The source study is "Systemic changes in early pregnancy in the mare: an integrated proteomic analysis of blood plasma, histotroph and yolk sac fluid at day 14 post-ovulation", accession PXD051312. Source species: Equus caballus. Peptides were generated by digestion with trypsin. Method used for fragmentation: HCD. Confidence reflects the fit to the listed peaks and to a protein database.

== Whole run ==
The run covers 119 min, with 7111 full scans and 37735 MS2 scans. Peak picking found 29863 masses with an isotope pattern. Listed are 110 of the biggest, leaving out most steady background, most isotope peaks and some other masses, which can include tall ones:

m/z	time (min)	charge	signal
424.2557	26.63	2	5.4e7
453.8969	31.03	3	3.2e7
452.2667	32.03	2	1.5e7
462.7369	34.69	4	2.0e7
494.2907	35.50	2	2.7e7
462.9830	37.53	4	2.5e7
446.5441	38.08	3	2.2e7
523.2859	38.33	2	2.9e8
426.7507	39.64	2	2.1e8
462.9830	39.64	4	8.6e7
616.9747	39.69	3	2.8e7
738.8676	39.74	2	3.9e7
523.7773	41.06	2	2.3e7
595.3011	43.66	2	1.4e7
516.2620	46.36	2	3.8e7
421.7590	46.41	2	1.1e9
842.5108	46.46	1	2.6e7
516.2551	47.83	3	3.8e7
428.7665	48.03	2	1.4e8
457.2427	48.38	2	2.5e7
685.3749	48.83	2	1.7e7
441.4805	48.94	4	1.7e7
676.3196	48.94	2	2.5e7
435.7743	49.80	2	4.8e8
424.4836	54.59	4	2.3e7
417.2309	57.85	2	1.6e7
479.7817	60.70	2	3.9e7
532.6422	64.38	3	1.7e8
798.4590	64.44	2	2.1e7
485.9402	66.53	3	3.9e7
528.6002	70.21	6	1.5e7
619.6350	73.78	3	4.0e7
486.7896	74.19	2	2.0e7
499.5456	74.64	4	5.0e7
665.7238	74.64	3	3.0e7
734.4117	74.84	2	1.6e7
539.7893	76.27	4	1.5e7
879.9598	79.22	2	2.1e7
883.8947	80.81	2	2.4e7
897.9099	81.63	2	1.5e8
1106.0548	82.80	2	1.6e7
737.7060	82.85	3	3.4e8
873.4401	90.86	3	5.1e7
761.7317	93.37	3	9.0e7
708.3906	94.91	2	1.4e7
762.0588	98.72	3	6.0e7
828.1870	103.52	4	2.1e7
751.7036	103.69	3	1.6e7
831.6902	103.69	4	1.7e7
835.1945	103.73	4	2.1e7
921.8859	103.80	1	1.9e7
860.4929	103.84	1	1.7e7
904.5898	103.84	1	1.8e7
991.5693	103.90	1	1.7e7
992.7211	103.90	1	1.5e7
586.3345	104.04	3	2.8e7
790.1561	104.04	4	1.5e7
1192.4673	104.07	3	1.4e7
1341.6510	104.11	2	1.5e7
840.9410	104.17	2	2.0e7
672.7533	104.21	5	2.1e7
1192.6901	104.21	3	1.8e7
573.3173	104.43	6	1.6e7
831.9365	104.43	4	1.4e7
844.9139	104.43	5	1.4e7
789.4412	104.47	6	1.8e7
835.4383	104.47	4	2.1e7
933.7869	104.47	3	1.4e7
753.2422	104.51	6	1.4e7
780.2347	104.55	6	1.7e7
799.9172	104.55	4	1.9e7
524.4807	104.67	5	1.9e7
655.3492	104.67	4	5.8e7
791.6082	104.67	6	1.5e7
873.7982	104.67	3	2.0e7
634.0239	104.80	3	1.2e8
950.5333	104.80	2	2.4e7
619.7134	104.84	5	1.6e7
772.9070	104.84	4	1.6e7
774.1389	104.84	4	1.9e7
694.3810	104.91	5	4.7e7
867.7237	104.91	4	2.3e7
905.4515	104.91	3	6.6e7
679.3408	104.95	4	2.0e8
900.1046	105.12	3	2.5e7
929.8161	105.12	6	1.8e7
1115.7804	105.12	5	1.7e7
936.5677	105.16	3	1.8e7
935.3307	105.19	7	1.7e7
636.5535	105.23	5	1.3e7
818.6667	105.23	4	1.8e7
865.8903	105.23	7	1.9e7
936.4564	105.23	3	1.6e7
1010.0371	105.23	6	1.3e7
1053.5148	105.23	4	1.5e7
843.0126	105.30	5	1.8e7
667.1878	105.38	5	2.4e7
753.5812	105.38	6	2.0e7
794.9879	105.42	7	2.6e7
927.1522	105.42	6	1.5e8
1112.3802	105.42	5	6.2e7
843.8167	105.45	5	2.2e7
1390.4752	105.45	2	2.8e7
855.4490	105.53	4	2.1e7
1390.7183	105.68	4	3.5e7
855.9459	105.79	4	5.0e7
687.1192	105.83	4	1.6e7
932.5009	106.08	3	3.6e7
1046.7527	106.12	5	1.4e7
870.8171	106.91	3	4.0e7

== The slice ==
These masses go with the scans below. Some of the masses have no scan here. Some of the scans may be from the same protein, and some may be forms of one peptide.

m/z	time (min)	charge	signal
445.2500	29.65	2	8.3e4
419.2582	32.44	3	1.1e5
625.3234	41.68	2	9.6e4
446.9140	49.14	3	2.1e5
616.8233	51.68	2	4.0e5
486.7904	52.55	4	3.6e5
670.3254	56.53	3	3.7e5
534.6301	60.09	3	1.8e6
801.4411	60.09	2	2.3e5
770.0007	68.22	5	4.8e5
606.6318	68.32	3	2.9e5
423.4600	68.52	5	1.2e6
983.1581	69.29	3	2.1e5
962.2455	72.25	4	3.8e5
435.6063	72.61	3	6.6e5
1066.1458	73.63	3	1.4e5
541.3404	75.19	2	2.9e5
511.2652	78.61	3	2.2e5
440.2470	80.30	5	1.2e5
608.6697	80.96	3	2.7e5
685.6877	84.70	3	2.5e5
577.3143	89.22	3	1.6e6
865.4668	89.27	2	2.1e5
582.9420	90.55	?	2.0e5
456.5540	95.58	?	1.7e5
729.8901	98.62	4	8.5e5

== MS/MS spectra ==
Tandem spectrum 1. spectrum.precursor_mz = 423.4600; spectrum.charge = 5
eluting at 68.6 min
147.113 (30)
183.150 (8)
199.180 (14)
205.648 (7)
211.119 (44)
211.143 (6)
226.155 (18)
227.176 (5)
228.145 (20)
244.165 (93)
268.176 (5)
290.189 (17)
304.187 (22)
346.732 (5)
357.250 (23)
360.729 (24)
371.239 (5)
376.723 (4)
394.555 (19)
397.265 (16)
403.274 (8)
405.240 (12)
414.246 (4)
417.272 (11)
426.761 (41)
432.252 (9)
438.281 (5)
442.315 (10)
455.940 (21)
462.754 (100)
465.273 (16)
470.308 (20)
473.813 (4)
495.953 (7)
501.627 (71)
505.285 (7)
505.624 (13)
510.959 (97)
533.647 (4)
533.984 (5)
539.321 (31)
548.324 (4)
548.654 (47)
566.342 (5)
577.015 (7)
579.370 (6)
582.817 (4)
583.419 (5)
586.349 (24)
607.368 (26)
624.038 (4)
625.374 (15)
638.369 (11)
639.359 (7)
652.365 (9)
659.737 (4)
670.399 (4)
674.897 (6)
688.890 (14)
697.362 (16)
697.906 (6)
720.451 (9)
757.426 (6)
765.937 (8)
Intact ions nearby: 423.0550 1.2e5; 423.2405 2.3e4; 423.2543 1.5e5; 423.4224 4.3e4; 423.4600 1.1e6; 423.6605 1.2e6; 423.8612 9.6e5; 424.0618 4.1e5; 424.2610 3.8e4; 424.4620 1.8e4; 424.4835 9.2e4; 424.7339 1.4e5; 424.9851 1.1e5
Matched peaks:
147.11 → y1
244.17 → y2
357.25 → y3
583.42 → y5
397.27 → y10³⁺
228.15 → b2
438.28 → b4
566.34 → b5
405.24 → b7²⁺
462.75 → b8²⁺
394.56 → b10³⁺
432.25 → b11³⁺
465.27 → b12³⁺
765.94 → b13²⁺
510.96 → b13³⁺
548.65 → b14³⁺
586.35 → b15³⁺
624.04 → b16³⁺
226.16 → y2-H2O
211.12 → b2-NH3
582.82 → b10-NH3²⁺
639.36 → b11-NH3²⁺
688.89 → b12-NH3²⁺
757.43 → b13-NH3²⁺
183.15 → int PL-CO
199.18 → int LI-CO
211.14 → int PL
227.18 → int LI
371.24 → int TRL
470.31 → int TRLV
697.36 → int PLQSRD
Best hit: ARPLQSRDTRLVHLILPK
Estimated confidence: firm, 99%
From: Uterine serpin (D5SHI5)

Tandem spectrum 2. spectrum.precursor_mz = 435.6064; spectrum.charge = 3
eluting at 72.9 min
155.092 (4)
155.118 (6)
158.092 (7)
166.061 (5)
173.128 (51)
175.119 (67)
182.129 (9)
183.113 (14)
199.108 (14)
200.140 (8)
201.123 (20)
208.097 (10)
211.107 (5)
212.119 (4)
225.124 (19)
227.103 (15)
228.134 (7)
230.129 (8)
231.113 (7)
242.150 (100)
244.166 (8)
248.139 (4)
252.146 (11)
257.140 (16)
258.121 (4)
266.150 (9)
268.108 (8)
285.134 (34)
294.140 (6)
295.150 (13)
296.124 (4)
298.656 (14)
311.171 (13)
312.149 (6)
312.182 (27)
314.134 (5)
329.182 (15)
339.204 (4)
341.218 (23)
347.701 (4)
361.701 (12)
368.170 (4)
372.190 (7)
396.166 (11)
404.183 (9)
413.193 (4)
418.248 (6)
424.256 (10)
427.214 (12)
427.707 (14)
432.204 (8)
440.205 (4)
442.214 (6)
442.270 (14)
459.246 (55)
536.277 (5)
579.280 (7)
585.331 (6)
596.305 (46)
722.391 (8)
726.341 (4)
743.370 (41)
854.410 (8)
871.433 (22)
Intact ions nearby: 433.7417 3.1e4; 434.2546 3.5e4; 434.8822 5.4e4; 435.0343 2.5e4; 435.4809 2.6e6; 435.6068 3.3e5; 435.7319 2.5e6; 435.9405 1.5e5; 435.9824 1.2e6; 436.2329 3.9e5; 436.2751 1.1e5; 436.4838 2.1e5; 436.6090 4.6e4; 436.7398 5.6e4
Matched peaks:
244.17 → y2
585.33 → b5
722.39 → b6
361.70 → b6²⁺
418.25 → b7²⁺
Best hit: DTRLVHLILPK
Estimated confidence: good, 90%
From: Uterine serpin (D5SHI5)
Likely interfering peptide: IQVTPESLQFHFHR (4+, m/z 435.48): y1 175.12, b2 242.15, b3 341.22, y3 459.25, y4 596.31, y5 743.37, y6 871.43

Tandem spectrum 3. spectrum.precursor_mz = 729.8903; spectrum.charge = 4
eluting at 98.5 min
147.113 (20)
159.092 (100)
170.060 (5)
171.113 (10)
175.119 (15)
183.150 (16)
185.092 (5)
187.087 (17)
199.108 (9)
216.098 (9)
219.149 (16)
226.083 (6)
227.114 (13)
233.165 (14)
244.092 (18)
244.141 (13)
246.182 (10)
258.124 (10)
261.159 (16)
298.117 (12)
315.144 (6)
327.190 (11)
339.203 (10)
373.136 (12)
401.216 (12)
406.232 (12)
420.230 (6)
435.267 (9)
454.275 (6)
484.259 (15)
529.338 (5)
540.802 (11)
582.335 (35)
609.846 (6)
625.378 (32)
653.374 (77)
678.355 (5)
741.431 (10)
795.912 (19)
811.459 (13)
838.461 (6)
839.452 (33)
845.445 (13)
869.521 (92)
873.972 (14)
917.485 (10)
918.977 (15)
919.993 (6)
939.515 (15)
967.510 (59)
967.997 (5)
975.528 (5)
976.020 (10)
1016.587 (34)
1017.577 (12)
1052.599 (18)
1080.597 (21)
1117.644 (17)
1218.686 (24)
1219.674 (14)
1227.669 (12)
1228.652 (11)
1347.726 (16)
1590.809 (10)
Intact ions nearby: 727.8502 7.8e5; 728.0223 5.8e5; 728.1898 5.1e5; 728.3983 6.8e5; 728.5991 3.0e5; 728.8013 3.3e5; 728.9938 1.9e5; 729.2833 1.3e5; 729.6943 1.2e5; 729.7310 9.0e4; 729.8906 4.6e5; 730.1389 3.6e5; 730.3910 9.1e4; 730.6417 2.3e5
Matched peaks:
147.11 → y1
246.18 → y2
529.34 → y5
869.52 → y8
435.27 → y8²⁺
1016.59 → y9
1117.64 → y10
1218.69 → y11
609.85 → y11²⁺
1347.73 → y12
1590.81 → y14
795.91 → y14²⁺
845.45 → y15²⁺
918.98 → y16²⁺
975.53 → y17²⁺
244.14 → b2
454.28 → b4
582.34 → b5
653.37 → b6
327.19 → b6²⁺
839.45 → b7
420.23 → b7²⁺
967.51 → b8
484.26 → b8²⁺
1080.60 → b9
540.80 → b9²⁺
1227.67 → b10
227.11 → b2-NH3
625.38 → a6
811.46 → a7
939.52 → a8
1052.60 → a9
185.09 → int PS
216.10 → int NE-CO
226.08 → int NE-H2O
233.17 → int LF-CO
244.09 → int NE
258.12 → int AW
261.16 → int LF
315.14 → int WQ
339.20 → int PLQ
373.14 → int NEE
159.09 → immonium W
Best hit: SRPLQAWQLFVNEETTFPSRPSVVK
Estimated confidence: fair, 75%

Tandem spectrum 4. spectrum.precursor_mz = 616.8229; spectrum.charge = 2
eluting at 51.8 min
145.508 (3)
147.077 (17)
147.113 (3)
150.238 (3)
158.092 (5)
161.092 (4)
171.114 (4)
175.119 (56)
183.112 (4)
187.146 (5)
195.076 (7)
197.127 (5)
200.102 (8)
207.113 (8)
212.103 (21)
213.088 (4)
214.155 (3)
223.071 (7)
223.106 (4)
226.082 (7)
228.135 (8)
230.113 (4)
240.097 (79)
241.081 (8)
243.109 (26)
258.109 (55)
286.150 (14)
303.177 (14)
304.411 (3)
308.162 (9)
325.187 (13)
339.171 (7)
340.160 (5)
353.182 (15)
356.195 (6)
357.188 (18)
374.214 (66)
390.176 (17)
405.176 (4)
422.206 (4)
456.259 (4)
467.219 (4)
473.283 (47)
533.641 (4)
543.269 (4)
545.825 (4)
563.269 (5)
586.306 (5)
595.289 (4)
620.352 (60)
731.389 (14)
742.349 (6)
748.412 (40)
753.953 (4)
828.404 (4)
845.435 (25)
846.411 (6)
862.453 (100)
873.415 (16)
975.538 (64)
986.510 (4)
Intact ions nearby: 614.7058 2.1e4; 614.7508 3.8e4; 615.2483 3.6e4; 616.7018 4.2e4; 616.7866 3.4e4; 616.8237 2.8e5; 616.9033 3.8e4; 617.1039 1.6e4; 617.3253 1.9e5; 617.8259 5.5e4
Matched peaks:
175.12 → y1
303.18 → y2
374.21 → y3
473.28 → y4
620.35 → y5
748.41 → y6
862.45 → y7
975.54 → y8
258.11 → b2
158.09 → y1-NH3
286.15 → y2-NH3
357.19 → y3-NH3
456.26 → y4-NH3
731.39 → y6-NH3
240.10 → b2-H2O
241.08 → b2-NH3
353.18 → b3-H2O
595.29 → b5-H2O
742.35 → b6-H2O
230.11 → a2
171.11 → int VA
200.10 → int AQ
228.14 → int IN
243.11 → int NQ
356.20 → int QIN
390.18 → int NQF
Best hit: EQINQFVAQR
Estimated confidence: firm, 99%
From: Uterine serpin (D5SHI5)

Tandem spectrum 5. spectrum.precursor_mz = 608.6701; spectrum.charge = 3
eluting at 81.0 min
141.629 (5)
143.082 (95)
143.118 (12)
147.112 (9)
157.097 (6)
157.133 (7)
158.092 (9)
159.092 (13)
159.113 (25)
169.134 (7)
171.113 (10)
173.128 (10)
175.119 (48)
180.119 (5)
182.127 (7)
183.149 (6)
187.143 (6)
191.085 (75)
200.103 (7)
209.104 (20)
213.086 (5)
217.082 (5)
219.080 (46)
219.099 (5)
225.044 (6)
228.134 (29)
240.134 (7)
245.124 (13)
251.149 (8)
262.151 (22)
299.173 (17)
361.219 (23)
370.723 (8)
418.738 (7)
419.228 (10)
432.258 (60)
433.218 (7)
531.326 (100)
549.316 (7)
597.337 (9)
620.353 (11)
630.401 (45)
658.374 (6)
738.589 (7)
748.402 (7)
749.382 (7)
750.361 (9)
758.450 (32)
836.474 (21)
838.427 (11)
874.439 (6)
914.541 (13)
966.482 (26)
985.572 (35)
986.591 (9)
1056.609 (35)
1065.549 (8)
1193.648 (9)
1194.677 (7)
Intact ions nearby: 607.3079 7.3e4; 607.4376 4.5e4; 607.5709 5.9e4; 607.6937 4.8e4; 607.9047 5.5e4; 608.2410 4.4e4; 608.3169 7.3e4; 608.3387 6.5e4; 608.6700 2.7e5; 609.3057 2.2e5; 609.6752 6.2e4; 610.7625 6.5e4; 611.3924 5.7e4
Matched peaks:
175.12 → y1
262.15 → y2
361.22 → y3
432.26 → y4
531.33 → y5
630.40 → y6
758.45 → y7
914.54 → y9
985.57 → y10
1056.61 → y11
597.34 → y12²⁺
219.08 → b2
838.43 → b8
966.48 → b10
1065.55 → b11
158.09 → y1-NH3
245.12 → y2-NH3
370.72 → y7-H2O²⁺
749.38 → b7-H2O
750.36 → b7-NH3
191.09 → a2
143.08 → int AA
143.12 → int VA-CO
157.10 → int GV
171.11 → int VA
200.10 → int QA
209.10 → int HA
228.13 → int VQ
251.15 → int LH
299.17 → int VQA
Best hit: SMVQALHAAGVQVVAVSR isolated at M+1
Estimated confidence: firm, 99%
From: L-xylulose reductase (DCXR, F6ZAZ2)

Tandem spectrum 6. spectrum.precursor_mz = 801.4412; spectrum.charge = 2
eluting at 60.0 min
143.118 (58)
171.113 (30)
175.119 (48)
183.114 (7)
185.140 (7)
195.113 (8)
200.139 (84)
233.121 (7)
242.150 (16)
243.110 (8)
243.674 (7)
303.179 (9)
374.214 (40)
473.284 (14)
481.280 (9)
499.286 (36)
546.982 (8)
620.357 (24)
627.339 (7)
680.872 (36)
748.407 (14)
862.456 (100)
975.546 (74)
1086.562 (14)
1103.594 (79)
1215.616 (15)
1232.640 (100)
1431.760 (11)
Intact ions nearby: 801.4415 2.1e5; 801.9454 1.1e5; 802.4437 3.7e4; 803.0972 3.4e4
Compared with scan 4, the neutral mass is about 369.24 Da heavier. The peaks in common include that scan's y1, y2, y3, y4, y5, y6, y7 and y8. Shifted by that mass: scan 4's b2 to 627.34 (b6 here).
Matched peaks:
175.12 → y1
303.18 → y2
374.21 → y3
473.28 → y4
620.36 → y5
748.41 → y6
862.46 → y7
975.55 → y8
1103.59 → y9
1232.64 → y10
680.87 → y11²⁺
1431.76 → y12
171.11 → b2
242.15 → b3
499.29 → b5
627.34 → b6
1086.56 → y9-NH3
1215.62 → y10-NH3
481.28 → b5-H2O
143.12 → a2
200.14 → int AK
243.11 → int NQ
Best hit: GIAKEQINQFVAQR
Estimated confidence: firm, 99%
From: Uterine serpin (D5SHI5)

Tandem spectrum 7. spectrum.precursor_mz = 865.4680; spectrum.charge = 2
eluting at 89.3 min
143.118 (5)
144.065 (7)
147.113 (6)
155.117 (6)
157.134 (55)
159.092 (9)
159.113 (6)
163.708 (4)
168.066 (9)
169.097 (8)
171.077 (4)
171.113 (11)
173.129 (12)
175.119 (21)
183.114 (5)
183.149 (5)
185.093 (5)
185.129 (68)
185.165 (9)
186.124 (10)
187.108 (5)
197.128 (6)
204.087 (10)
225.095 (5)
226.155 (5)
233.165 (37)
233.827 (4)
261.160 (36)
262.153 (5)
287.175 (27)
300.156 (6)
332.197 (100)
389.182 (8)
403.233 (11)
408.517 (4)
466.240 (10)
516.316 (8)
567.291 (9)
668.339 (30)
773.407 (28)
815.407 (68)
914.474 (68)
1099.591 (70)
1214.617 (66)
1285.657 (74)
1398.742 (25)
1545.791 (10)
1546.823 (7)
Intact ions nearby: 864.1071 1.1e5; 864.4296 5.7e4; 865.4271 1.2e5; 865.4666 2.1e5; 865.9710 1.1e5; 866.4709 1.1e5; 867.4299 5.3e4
Matched peaks:
175.12 → y1
262.15 → y2
466.24 → y4
567.29 → y5
668.34 → y6
815.41 → y7
914.47 → y8
1099.59 → y10
1214.62 → y11
1285.66 → y12
1398.74 → y13
773.41 → y14²⁺
185.13 → b2
332.20 → b3
516.32 → b5
157.13 → a2
186.12 → int GK
233.17 → int IF-CO
261.16 → int IF
300.16 → int LAD
Best hit: AIFLADGKVFTTGFSR
Estimated confidence: firm, 99%
From: Coronin (CORO1B, F7CVF5)

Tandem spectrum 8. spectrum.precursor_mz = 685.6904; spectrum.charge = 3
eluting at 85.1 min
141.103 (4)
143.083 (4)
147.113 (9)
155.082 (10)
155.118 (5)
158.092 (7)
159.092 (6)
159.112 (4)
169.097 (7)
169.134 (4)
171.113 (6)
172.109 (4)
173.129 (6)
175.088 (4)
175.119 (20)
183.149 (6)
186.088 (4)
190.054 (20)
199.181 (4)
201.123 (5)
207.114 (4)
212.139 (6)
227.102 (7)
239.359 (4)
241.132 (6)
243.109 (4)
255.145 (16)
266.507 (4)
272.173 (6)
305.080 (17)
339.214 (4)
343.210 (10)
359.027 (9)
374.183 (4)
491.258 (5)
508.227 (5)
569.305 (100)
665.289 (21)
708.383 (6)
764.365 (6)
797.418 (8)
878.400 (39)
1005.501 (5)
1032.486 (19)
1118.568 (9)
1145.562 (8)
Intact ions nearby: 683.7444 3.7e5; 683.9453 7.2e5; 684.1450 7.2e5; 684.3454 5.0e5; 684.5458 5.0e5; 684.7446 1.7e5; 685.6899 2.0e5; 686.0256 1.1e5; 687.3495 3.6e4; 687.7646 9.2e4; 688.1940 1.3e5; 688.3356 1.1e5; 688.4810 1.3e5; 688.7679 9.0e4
Matched peaks:
175.12 → y1
272.17 → y2
343.21 → y3
172.11 → y3²⁺
569.31 → y5
797.42 → y7
665.29 → b5
764.37 → b6
878.40 → b7
1032.49 → b9
1145.56 → b10
158.09 → y1-NH3
255.15 → y2-NH3
241.13 → b2-NH3
508.23 → b9-NH3²⁺
141.10 → int AP-CO
155.08 → int PG
169.10 → int AP
171.11 → int GL
227.10 → int PE
Best hit: TRYEDVNPGLLLDPEAPR
Estimated confidence: firm, 99%
From: Multiple inositol polyphosphate phosphatase 1 (MINPP1, A0A9L0TIY7)

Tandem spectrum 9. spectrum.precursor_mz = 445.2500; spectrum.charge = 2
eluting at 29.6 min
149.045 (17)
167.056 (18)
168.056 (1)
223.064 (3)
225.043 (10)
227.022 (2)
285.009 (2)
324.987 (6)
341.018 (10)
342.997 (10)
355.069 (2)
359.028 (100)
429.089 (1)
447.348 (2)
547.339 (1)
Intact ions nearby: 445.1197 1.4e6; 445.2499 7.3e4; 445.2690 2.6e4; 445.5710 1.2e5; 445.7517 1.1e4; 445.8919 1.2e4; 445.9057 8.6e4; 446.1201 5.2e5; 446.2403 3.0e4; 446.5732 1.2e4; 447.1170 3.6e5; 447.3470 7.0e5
Matched peaks:
547.34 → y4
Best hit: INDKLMR
Estimated confidence: tentative, 60%
From: Multiple inositol polyphosphate phosphatase 1 (MINPP1, A0A9L0TIY7), if the peptide is right

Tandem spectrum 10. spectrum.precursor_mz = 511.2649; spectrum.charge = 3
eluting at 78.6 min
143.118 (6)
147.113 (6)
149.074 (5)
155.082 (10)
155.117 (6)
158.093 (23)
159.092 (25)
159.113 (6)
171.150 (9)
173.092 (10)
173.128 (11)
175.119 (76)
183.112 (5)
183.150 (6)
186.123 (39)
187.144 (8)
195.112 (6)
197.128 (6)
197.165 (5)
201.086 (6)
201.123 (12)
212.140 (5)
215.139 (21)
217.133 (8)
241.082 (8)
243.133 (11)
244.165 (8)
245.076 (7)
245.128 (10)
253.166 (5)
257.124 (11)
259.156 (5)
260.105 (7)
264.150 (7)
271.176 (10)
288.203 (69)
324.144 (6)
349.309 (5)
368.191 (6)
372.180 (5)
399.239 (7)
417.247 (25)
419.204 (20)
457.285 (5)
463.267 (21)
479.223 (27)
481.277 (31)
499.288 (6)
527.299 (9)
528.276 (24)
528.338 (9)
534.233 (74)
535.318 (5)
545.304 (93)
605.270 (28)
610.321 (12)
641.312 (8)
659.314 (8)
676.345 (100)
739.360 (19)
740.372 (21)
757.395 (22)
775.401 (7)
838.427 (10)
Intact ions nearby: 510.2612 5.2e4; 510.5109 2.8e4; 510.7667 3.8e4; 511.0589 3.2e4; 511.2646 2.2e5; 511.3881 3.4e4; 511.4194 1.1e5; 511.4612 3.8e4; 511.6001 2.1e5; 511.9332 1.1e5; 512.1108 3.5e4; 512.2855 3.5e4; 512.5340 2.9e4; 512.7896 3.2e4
Matched peaks:
175.12 → y1
288.20 → y2
417.25 → y3
545.30 → y4
676.35 → y5
201.09 → b2
499.29 → b5
158.09 → y1-NH3
271.18 → y2-NH3
399.24 → y3-H2O
527.30 → y4-H2O
528.28 → y4-NH3
264.15 → y4-H2O²⁺
659.31 → y5-NH3
368.19 → b4-H2O
481.28 → b5-H2O
610.32 → b6-H2O
739.36 → b7-H2O
838.43 → b8-H2O
173.09 → a2
186.12 → int GK
215.14 → int LE-CO
243.13 → int LE
260.11 → int MQ
Best hit: EAGKLEEVMQELR
Estimated confidence: firm, 99%
From: Coronin (CORO1B, F7CVF5)

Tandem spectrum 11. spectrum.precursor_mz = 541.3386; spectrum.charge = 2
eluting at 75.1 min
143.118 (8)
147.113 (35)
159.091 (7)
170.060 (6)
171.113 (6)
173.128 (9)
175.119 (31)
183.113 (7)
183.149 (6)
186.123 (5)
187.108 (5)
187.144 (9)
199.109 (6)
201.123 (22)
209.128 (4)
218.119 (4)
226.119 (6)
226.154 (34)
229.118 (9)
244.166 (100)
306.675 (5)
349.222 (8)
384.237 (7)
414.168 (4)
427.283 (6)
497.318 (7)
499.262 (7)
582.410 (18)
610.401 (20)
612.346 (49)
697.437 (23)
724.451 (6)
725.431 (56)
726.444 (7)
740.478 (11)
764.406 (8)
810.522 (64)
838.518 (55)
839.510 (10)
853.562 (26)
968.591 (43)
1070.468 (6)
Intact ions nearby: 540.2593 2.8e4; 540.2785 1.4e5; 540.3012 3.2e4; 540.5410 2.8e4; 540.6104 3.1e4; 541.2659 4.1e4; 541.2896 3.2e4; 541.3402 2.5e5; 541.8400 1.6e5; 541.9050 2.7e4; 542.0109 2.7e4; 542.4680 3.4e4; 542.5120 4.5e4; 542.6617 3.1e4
Matched peaks:
147.11 → y1
244.17 → y2
740.48 → y6
853.56 → y7
427.28 → y7²⁺
968.59 → y8
229.12 → b2
612.35 → b5
306.68 → b5²⁺
725.43 → b6
838.52 → b7
226.15 → y2-H2O
201.12 → a2
697.44 → a6
810.52 → a7
384.24 → int LNR
497.32 → int LNRL
499.26 → int DLNR
Best hit: IDLNRLLPK
Estimated confidence: firm, 99%
From: Uterine serpin (D5SHI5)

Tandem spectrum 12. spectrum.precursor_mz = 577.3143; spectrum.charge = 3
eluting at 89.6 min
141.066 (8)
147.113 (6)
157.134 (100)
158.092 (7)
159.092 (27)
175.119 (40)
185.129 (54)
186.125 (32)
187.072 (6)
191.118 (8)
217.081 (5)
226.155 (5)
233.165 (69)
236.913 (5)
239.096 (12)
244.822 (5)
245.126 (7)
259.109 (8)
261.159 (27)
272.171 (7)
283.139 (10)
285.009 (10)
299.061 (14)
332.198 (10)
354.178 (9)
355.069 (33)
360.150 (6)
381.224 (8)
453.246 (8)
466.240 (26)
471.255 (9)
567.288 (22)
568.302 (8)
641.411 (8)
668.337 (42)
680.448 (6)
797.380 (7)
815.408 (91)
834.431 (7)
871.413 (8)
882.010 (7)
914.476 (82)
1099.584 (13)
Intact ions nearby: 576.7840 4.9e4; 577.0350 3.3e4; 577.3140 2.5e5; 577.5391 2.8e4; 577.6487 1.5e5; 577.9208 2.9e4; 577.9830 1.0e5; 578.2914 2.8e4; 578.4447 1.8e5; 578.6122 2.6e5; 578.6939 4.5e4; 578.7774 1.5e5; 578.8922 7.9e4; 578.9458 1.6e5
The same neutral mass as scan 7, in a different charge state and at about the same time. Recurring here: scan 7's b3, y1, y4, y5, y6, y7, y8 and y10.
Matched peaks:
175.12 → y1
466.24 → y4
567.29 → y5
668.34 → y6
815.41 → y7
914.48 → y8
1099.58 → y10
185.13 → b2
332.20 → b3
158.09 → y1-NH3
245.13 → y2-NH3
157.13 → a2
186.13 → int GK
187.07 → int AD
233.17 → int IF-CO
261.16 → int IF
Best hit: AIFLADGKVFTTGFSR
Estimated confidence: firm, 99%
From: Coronin (CORO1B, F7CVF5)

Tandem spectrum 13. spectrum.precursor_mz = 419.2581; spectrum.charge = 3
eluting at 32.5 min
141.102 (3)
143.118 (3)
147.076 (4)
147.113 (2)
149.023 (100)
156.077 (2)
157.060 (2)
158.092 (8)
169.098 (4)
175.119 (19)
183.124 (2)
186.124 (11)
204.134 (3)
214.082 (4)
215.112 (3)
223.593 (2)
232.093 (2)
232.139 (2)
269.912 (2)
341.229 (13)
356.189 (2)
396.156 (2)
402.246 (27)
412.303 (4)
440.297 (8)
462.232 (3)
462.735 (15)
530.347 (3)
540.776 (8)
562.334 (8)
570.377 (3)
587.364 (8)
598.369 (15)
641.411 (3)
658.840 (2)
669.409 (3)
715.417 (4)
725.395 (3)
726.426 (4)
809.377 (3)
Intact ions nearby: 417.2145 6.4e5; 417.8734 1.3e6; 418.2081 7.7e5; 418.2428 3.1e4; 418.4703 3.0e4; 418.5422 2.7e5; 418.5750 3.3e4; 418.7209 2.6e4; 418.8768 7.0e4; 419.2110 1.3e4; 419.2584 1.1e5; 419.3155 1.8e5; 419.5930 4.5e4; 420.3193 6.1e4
Matched peaks:
175.12 → y1
232.14 → y2
402.25 → y4
530.35 → y5
587.36 → y6
715.42 → y8
341.23 → b3
440.30 → b4
598.37 → b6
669.41 → b7
726.43 → b8
158.09 → y1-NH3
215.11 → y2-NH3
412.30 → a4
641.41 → a7
Best hit: RALVTGAGKGIGR
Estimated confidence: firm, 99%
From: L-xylulose reductase (DCXR, F6ZAZ2)

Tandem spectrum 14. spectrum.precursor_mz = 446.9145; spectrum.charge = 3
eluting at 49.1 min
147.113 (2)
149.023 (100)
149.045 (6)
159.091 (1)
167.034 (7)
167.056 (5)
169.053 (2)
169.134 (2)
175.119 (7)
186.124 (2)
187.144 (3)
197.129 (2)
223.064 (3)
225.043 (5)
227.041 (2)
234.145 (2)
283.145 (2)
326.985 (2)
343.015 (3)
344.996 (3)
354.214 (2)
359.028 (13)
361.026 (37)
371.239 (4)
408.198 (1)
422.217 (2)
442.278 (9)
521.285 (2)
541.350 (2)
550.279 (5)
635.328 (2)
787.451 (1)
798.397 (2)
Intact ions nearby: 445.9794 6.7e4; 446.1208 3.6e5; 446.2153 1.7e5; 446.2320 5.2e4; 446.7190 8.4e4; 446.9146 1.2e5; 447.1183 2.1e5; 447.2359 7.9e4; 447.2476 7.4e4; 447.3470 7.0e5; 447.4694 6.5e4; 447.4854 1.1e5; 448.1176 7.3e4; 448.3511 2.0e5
Matched peaks:
175.12 → y1
371.24 → y3
186.12 → y3²⁺
442.28 → y4
541.35 → y5
408.20 → b4
521.29 → b5
635.33 → b6
798.40 → b7
354.21 → y3-NH3
Best hit: NVHGINYVAPVR
Estimated confidence: good, 90%
From: Dipeptidyl peptidase 1 (CTSC, A0A3Q2LHV6)

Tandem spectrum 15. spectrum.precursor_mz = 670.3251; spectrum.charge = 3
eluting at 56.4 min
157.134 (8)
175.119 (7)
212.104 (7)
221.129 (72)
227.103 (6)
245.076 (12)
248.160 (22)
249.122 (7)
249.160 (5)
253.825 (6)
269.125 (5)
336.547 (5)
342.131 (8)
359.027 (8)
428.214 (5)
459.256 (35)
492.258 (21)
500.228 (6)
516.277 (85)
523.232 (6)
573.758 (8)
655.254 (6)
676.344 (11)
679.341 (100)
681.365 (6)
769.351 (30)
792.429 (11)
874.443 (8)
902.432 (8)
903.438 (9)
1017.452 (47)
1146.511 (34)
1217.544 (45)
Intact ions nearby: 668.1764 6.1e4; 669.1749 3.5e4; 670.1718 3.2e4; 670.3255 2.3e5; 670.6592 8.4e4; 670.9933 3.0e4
Matched peaks:
248.16 → y2
459.26 → y4
516.28 → y5
679.34 → y6
792.43 → y7
249.12 → b2
492.26 → b4
676.34 → b6
902.43 → b8
1017.45 → b9
1146.51 → b10
573.76 → b10²⁺
1217.54 → b11
500.23 → b9-H2O²⁺
221.13 → a2
874.44 → a8
212.10 → int PN
227.10 → int PE
245.08 → int ED
269.13 → int GPN
342.13 → int PED
655.25 → int PSPEDE
903.44 → b8 M+1
Best hit: TFSRPSPEDEAIYGPNTK
Estimated confidence: firm, 99%
From: Tight junction protein 2 (TJP2, A0A3Q2HXA2)

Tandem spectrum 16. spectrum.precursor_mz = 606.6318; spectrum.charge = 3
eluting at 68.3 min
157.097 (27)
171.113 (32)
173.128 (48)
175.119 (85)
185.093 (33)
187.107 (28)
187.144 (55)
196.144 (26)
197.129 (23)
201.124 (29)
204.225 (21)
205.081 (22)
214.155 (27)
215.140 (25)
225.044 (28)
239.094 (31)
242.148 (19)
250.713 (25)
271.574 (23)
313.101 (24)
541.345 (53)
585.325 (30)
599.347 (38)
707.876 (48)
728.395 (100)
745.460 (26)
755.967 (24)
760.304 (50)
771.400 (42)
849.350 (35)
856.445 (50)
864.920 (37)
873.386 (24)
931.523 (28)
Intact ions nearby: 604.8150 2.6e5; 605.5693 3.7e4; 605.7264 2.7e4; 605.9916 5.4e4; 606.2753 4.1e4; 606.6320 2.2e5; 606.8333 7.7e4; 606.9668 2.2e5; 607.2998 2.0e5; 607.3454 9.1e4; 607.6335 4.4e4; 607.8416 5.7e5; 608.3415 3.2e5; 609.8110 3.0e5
Matched peaks:
205.08 → y2
849.35 → y8
201.12 → b2
599.35 → b5
728.40 → b6
856.45 → b7
864.92 → b15²⁺
173.13 → a2
Best hit: ISRLEEQLGRMENGDA
Estimated confidence: good, 90%
From: Coronin (CORO1B, F7CVF5)

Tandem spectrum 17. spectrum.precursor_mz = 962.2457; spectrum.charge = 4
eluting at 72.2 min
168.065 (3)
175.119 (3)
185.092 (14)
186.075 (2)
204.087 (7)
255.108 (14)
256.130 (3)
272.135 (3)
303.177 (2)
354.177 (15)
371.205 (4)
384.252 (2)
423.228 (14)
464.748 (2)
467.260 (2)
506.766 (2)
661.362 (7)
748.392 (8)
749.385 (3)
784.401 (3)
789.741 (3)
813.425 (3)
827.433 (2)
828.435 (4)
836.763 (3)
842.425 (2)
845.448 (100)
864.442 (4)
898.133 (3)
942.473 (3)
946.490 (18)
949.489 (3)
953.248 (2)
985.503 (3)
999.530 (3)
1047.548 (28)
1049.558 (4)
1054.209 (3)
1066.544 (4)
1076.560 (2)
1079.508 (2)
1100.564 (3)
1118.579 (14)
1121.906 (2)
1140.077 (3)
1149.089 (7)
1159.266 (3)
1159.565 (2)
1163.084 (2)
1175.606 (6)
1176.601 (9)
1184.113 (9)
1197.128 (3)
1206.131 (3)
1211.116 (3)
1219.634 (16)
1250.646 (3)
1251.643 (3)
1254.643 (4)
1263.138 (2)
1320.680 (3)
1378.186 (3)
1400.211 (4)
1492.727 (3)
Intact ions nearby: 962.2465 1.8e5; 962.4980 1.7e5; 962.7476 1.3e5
Matched peaks:
175.12 → y1
303.18 → y3
661.36 → y7
748.39 → y8
845.45 → y9
423.23 → y9²⁺
946.49 → y10
1047.55 → y11
1118.58 → y12
1219.63 → y13
1320.68 → y14
272.14 → b2
371.21 → b3
1184.11 → b24²⁺
789.74 → b24³⁺
813.43 → b25³⁺
1263.14 → b26²⁺
842.43 → b26³⁺
827.43 → y9-H2O
828.44 → y9-NH3
464.75 → y10-H2O²⁺
1100.56 → y12-H2O
255.11 → b2-NH3
354.18 → b3-NH3
467.26 → b4-NH3
1250.65 → b12-NH3
1066.54 → b22-NH3²⁺
1140.08 → b23-NH3²⁺
1175.61 → b24-NH3²⁺
1211.12 → b25-NH3²⁺
1254.64 → b26-NH3²⁺
185.09 → int PS
1251.64 → b12-NH3 M+1
Best hit: RN(deam)VLSDSRPAVAPGSARPGASTFAASTTATTPSGSLTGAR isolated at M+1
Estimated confidence: good, 90%
From: Coronin (CORO1B, F7CVF5)

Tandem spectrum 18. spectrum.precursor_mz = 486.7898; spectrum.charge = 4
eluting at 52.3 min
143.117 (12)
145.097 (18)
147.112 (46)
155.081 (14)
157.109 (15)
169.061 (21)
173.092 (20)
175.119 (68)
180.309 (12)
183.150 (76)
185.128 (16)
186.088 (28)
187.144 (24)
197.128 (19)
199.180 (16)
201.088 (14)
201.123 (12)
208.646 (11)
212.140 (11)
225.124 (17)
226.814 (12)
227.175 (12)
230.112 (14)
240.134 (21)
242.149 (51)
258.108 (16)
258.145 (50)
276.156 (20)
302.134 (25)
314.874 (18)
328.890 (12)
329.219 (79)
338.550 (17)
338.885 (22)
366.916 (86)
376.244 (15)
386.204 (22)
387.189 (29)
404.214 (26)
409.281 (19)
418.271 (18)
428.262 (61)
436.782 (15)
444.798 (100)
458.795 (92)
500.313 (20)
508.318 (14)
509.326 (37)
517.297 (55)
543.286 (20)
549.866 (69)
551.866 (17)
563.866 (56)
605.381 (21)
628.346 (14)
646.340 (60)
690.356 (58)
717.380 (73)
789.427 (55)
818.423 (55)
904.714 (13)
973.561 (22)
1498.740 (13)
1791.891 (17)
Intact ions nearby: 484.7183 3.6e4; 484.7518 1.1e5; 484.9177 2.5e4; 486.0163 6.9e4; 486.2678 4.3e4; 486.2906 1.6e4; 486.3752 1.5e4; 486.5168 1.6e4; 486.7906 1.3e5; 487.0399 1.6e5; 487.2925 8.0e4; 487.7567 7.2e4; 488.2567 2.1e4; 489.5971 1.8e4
Matched peaks:
147.11 → y1
276.16 → y2
404.21 → y3
517.30 → y4
646.34 → y5
717.38 → y6
818.42 → y7
175.12 → b4³⁺
458.80 → b8²⁺
338.55 → b9³⁺
563.87 → b10²⁺
376.24 → b10³⁺
258.15 → y2-H2O
386.20 → y3-H2O
387.19 → y3-NH3
605.38 → b11-H2O²⁺
302.13 → int TAE
Best hit: RIPRPKPAPLTAEIQEK
Estimated confidence: firm, 99%
From: Dipeptidyl peptidase 1 (CTSC, A0A3Q2LHV6)
Likely interfering peptide: GQVFDVGPR (2+, m/z 487.76): b2 186.09, y4 428.26, y5 543.29, y6 690.36, y7 789.43

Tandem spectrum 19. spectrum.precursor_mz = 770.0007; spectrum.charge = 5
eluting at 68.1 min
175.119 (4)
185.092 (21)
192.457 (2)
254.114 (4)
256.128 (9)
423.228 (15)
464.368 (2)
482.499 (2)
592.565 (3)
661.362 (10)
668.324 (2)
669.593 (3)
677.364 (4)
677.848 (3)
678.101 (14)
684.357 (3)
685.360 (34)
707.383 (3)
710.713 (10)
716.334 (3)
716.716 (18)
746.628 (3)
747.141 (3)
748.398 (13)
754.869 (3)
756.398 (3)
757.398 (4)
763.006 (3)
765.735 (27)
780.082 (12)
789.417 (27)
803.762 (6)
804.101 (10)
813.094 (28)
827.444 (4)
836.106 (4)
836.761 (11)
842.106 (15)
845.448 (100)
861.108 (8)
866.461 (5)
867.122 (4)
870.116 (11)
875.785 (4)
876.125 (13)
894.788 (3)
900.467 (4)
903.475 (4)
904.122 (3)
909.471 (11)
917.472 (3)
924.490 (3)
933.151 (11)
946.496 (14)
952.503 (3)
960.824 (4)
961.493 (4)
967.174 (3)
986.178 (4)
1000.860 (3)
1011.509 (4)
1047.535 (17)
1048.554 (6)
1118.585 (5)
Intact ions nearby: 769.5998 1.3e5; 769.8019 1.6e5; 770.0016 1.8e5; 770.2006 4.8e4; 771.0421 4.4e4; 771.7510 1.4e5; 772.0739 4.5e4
Matched peaks:
175.12 → y1
661.36 → y7
748.40 → y8
845.45 → y9
423.23 → y9²⁺
946.50 → y10
1047.54 → y11
1118.59 → y12
685.36 → b6
716.72 → b22³⁺
765.74 → b23³⁺
789.42 → b24³⁺
813.09 → b25³⁺
842.11 → b26³⁺
875.79 → b27³⁺
909.47 → b28³⁺
933.15 → b29³⁺
827.44 → y9-H2O
185.09 → int PS
876.13 → b27³⁺ M+1
Best hit: RNVLSDSRPAVAPGSARPGASTFAASTTATTPSGSLTGAR isolated at M+2
Estimated confidence: good, 90%
From: Coronin (CORO1B, F7CVF5)

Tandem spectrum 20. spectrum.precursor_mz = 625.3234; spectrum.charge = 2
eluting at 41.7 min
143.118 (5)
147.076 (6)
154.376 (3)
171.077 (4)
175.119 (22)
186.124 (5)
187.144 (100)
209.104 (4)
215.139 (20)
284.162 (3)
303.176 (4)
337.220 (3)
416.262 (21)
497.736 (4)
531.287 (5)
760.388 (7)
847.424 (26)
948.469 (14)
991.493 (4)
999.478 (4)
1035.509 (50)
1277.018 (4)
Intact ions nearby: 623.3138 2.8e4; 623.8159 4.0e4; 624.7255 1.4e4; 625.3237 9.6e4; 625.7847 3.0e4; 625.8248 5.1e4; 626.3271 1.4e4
Matched peaks:
175.12 → y1
303.18 → y3
416.26 → y4
531.29 → y5
760.39 → y7
847.42 → y8
948.47 → y9
1035.51 → y10
215.14 → b2
284.16 → b3-H2O
187.14 → a2
Best hit: TLSTSTQDLGAR
Estimated confidence: firm, 99%
From: Kinesin light chain (KLC3, A0A9L0TKR4)

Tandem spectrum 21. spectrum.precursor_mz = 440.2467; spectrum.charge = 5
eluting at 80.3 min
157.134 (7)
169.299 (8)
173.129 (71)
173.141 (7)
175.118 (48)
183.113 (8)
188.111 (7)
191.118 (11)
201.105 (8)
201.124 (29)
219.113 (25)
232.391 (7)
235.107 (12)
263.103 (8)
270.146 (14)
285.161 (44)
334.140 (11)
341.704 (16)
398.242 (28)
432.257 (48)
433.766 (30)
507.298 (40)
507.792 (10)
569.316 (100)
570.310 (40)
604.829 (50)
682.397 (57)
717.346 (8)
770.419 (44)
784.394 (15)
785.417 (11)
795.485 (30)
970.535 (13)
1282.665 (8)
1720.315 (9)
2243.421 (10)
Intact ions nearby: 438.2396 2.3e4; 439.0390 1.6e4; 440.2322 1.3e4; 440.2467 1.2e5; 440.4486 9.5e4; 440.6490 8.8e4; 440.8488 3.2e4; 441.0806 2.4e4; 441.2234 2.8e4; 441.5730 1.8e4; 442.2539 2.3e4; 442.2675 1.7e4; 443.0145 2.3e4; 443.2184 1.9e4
Matched peaks:
175.12 → y1
432.26 → y3
569.32 → y4
285.16 → y4²⁺
682.40 → y5
341.70 → y5²⁺
795.49 → y6
398.24 → y6²⁺
433.77 → y7²⁺
507.30 → y8²⁺
201.12 → b2
970.54 → b9
183.11 → b2-H2O
270.15 → b3-H2O
173.13 → a2
191.12 → int FA-CO
219.11 → int FA
235.11 → int DF-CO
263.10 → int DF
334.14 → int DFA
Best hit: VTSIADRLNVDFALIHKER
Estimated confidence: firm, 99%
From: Ribose-phosphate pyrophosphokinase 2 (PRPS2, A0A3Q2GSM1)

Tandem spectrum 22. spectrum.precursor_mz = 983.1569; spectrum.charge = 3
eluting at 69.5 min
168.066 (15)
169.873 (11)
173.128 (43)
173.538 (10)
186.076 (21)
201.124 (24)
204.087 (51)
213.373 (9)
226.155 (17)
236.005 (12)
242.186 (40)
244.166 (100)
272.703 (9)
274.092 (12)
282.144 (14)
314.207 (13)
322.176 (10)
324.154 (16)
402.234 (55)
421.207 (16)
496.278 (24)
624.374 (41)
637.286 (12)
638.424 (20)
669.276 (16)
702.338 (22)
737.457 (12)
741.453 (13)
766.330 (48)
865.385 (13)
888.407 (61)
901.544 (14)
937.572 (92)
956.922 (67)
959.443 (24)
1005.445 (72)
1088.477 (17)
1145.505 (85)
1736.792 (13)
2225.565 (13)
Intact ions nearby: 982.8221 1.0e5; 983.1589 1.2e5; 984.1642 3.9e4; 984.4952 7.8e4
Matched peaks:
244.17 → y2
402.23 → y4
702.34 → y7
888.41 → y9
959.44 → y10
1088.48 → y11
1145.51 → y12
956.92 → y19²⁺
1005.45 → y20²⁺
201.12 → b2
314.21 → b3
741.45 → b7
937.57 → b9
226.16 → y2-H2O
173.13 → a2
242.19 → int LK
324.15 → int PPE
421.21 → int PPPE
496.28 → int PTTPV
637.29 → int PPPESE
669.28 → int PPESEE
Best hit: SILKPTTPVPPPESEEVGEAGEGQDSAPK isolated at M+1
Estimated confidence: good, 90%
From: Tight junction protein 2 (TJP2, A0A3Q2HXA2)

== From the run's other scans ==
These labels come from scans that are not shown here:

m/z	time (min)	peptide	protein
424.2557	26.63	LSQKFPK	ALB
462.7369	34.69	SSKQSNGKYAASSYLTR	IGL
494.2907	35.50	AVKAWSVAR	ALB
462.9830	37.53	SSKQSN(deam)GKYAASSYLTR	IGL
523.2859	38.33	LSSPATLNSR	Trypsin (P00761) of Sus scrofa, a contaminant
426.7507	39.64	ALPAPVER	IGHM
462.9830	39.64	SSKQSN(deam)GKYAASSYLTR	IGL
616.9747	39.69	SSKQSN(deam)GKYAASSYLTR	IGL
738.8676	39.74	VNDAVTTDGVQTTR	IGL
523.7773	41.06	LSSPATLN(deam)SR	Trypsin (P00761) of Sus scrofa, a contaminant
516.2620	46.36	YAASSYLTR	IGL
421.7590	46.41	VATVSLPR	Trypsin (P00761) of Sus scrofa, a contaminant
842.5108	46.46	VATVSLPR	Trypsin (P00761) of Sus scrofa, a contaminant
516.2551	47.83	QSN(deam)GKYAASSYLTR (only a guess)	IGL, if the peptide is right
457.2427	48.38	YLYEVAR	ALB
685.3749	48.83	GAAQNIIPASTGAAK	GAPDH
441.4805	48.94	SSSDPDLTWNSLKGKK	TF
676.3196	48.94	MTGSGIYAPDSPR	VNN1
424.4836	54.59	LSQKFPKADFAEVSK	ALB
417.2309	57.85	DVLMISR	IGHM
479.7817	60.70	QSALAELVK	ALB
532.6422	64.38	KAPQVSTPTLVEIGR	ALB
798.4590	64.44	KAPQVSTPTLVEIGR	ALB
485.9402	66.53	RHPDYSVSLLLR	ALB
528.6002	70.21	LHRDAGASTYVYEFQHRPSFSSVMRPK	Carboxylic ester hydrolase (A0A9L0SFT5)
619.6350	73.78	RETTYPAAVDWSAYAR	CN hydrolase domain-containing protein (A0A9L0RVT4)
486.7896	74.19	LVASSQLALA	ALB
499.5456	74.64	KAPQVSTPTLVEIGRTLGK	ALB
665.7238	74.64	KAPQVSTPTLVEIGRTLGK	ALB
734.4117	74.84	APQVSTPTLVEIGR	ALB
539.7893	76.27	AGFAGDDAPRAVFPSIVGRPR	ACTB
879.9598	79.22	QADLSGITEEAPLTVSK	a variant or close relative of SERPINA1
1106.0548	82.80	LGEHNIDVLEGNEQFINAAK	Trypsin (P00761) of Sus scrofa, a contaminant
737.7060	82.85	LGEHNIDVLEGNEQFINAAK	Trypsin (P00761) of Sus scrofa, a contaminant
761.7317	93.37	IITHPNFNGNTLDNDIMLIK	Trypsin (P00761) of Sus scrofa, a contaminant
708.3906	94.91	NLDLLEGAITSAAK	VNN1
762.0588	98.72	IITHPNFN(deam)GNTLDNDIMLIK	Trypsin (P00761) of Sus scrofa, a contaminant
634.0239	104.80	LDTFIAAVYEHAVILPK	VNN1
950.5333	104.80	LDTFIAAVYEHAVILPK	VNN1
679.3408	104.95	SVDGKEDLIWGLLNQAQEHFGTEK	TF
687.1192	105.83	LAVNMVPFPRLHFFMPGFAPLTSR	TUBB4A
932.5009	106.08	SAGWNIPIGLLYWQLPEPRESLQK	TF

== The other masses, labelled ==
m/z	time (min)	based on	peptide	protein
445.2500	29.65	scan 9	INDKLMR (uncertain)	MINPP1, if the peptide is right
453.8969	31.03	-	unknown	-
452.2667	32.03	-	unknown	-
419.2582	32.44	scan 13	RALVTGAGKGIGR	DCXR
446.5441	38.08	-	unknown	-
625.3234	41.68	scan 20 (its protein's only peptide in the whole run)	TLSTSTQDLGAR	KLC3 (rests on one peptide)
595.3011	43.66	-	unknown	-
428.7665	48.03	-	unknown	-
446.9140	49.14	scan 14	NVHGINYVAPVR	CTSC
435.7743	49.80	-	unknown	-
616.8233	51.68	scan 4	EQINQFVAQR	Uterine serpin (D5SHI5)
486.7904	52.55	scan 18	RIPRPKPAPLTAEIQEK	CTSC
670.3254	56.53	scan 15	TFSRPSPEDEAIYGPNTK	TJP2
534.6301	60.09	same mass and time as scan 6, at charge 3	GIAKEQINQFVAQR	Uterine serpin (D5SHI5)
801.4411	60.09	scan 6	GIAKEQINQFVAQR	Uterine serpin (D5SHI5)
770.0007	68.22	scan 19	RNVLSDSRPAVAPGSARPGASTFAASTTATTPSGSLTGAR isolated at M+2	CORO1B
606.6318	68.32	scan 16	ISRLEEQLGRMENGDA	CORO1B
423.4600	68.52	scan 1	ARPLQSRDTRLVHLILPK	Uterine serpin (D5SHI5)
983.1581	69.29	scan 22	SILKPTTPVPPPESEEVGEAGEGQDSAPK isolated at M+1	TJP2
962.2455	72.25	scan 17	RN(deam)VLSDSRPAVAPGSARPGASTFAASTTATTPSGSLTGAR isolated at M+1	CORO1B
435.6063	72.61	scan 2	DTRLVHLILPK	Uterine serpin (D5SHI5)
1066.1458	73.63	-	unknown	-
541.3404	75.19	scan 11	IDLNRLLPK	Uterine serpin (D5SHI5)
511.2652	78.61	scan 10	EAGKLEEVMQELR	CORO1B
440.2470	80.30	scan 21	VTSIADRLNVDFALIHKER	PRPS2
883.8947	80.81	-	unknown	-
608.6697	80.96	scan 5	SMVQALHAAGVQVVAVSR isolated at M+1	DCXR
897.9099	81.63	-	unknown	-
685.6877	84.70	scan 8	TRYEDVNPGLLLDPEAPR	MINPP1
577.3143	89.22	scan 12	AIFLADGKVFTTGFSR	CORO1B
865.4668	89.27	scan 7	AIFLADGKVFTTGFSR	CORO1B
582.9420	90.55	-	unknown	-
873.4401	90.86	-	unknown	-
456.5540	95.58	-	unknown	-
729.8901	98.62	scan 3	SRPLQAWQLFVNEETTFPSRPSVVK (uncertain)	-
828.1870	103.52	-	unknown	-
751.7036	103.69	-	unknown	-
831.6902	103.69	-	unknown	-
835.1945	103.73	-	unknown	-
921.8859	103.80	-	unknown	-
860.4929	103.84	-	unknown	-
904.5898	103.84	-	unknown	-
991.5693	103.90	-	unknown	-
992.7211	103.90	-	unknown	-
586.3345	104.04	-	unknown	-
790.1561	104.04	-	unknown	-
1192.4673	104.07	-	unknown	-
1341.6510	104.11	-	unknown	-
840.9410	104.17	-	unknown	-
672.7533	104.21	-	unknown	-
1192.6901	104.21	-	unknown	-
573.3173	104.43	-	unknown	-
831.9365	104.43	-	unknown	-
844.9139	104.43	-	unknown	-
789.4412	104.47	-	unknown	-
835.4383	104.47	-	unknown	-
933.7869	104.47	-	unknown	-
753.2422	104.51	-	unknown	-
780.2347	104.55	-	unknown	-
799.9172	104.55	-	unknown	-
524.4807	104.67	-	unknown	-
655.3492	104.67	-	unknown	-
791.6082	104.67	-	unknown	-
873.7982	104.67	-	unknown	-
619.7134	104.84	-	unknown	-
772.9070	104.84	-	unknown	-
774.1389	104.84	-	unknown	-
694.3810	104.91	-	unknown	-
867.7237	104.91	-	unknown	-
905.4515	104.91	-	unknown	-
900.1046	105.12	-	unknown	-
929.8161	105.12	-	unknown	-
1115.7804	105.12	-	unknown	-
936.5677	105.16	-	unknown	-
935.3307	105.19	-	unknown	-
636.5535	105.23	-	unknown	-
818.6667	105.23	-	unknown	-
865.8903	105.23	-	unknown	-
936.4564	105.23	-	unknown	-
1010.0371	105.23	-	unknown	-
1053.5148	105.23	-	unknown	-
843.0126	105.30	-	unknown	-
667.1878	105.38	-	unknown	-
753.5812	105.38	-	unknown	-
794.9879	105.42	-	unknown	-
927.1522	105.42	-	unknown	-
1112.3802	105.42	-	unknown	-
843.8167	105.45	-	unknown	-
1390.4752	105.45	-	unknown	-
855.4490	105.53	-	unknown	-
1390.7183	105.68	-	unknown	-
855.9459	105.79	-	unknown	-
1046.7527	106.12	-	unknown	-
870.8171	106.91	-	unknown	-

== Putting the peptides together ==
- Scans 1, 2, 4, 6 and 11: 5 peptides of Uterine serpin (D5SHI5). These scans cover residues 175-188, 296-313 and 320-328 of its 421 residues.
- Scans 5 and 13: 2 peptides of L-xylulose reductase (DCXR, F6ZAZ2). These scans cover residues 9-39 of its 225 residues.
- Scans 7, 10, 12, 16, 17 and 19: 4 peptides of Coronin (CORO1B, F7CVF5). These scans cover residues 205-220, 388-440 and 453-468 of its 468 residues.
- Scans 14 and 18: 2 peptides of Dipeptidyl peptidase 1 (CTSC, A0A3Q2LHV6). These scans cover residues 311-327 and 339-350 of its 563 residues.
- Scans 15 and 22: 2 peptides of Tight junction protein 2 (TJP2, A0A3Q2HXA2). These scans cover residues 508-525 and 1062-1090 of its 1204 residues.